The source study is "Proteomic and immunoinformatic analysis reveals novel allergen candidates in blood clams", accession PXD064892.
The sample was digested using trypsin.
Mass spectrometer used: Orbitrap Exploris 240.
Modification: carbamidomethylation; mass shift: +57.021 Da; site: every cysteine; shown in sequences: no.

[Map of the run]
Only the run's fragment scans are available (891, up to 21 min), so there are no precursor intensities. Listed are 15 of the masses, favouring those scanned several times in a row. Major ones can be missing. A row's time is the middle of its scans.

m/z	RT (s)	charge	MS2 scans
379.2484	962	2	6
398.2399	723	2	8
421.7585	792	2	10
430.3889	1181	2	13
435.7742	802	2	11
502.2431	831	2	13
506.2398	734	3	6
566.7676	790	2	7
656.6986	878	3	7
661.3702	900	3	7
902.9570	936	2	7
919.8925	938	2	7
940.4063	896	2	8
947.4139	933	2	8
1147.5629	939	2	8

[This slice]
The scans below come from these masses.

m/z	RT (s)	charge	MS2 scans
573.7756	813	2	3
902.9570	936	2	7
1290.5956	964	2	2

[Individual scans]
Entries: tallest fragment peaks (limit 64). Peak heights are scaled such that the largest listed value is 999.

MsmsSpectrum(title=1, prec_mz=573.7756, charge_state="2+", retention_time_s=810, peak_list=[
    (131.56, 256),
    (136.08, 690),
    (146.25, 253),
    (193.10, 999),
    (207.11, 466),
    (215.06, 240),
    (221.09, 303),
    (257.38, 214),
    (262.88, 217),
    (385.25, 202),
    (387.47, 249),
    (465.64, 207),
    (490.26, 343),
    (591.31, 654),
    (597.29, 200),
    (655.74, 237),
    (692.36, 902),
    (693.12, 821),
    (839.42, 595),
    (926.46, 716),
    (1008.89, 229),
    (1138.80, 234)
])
Assigned peaks:
490.26 y4
591.31 y5 +T
692.36 y6 +T
839.42 y7 +F
926.46 y8 +S
221.09 b2 +GY
193.10 a2
136.08 imm(Y)
Best hit: GYSFTTSAE[Methyl]R[Methyl]
Confidence: high, 85%
Next best: other [very low, 15%]

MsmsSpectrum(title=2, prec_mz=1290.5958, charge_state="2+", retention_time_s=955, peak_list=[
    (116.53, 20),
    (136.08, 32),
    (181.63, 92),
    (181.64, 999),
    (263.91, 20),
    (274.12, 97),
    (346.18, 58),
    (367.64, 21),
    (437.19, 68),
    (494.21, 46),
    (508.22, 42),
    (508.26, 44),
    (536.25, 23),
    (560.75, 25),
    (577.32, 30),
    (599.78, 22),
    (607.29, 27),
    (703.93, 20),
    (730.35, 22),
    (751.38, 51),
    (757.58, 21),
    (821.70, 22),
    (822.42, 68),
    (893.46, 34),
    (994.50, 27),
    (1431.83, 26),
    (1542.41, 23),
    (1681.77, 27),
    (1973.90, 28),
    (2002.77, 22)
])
Assigned peaks:
751.38 y7
822.42 y8 +A
893.46 y9 +A
994.50 y10 +T
1973.90 y18
274.12 b2 +LC
437.19 b3 +Y
536.25 b4 +V
607.29 b5 +A
508.26 a4
494.21 int. CYVA
136.08 imm(Y)
Best hit: LCYVALDFEQEM[Oxidation]ATAASTSSLEK
Confidence: high, 90%

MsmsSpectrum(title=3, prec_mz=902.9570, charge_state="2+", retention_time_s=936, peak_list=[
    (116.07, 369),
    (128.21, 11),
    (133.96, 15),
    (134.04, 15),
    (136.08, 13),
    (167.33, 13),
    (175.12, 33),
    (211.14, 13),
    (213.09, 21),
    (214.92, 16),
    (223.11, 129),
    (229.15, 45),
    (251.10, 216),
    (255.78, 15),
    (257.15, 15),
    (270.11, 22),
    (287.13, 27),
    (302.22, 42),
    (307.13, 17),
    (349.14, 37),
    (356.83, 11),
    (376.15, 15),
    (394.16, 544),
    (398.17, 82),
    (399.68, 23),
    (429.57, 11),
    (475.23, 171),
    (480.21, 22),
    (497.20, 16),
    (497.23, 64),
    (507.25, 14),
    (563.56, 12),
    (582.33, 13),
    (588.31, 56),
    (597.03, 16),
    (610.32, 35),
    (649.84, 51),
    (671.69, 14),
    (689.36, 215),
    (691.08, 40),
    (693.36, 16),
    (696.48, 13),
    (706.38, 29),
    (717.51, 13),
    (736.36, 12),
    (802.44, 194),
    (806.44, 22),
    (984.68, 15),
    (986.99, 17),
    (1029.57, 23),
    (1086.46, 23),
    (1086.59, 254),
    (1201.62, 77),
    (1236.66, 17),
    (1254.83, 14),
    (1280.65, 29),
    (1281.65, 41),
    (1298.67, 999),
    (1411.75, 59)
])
Assigned peaks:
175.12 y1 +R
475.23 y4 +GNE
588.31 y5 +I
689.36 y6 +T
802.44 y7 +I
251.10 b2 +SY
287.13 y2-NH3
223.11 a2
270.11 int. PDG
398.17 int. PDGQ
136.08 imm(Y)
Best hit: SYELPDGQIITIGNER
Confidence: high, 90%

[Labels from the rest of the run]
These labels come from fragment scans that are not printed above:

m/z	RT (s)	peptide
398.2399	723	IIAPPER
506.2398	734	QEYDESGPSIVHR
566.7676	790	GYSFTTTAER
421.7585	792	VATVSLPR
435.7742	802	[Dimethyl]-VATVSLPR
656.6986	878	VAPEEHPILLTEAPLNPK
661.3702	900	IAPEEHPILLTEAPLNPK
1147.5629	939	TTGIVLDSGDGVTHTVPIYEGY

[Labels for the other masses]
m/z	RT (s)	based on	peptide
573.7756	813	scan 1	GYSFTTSAE[Methyl]R[Methyl]
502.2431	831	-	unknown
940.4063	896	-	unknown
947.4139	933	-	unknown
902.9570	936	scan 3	SYELPDGQIITIGNER
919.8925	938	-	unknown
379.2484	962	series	probably an ethoxylated polymer, in a series 44.026 Da apart in neutral mass
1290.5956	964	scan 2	LCYVALDFEQEM[Oxidation]ATAASTSSLEK
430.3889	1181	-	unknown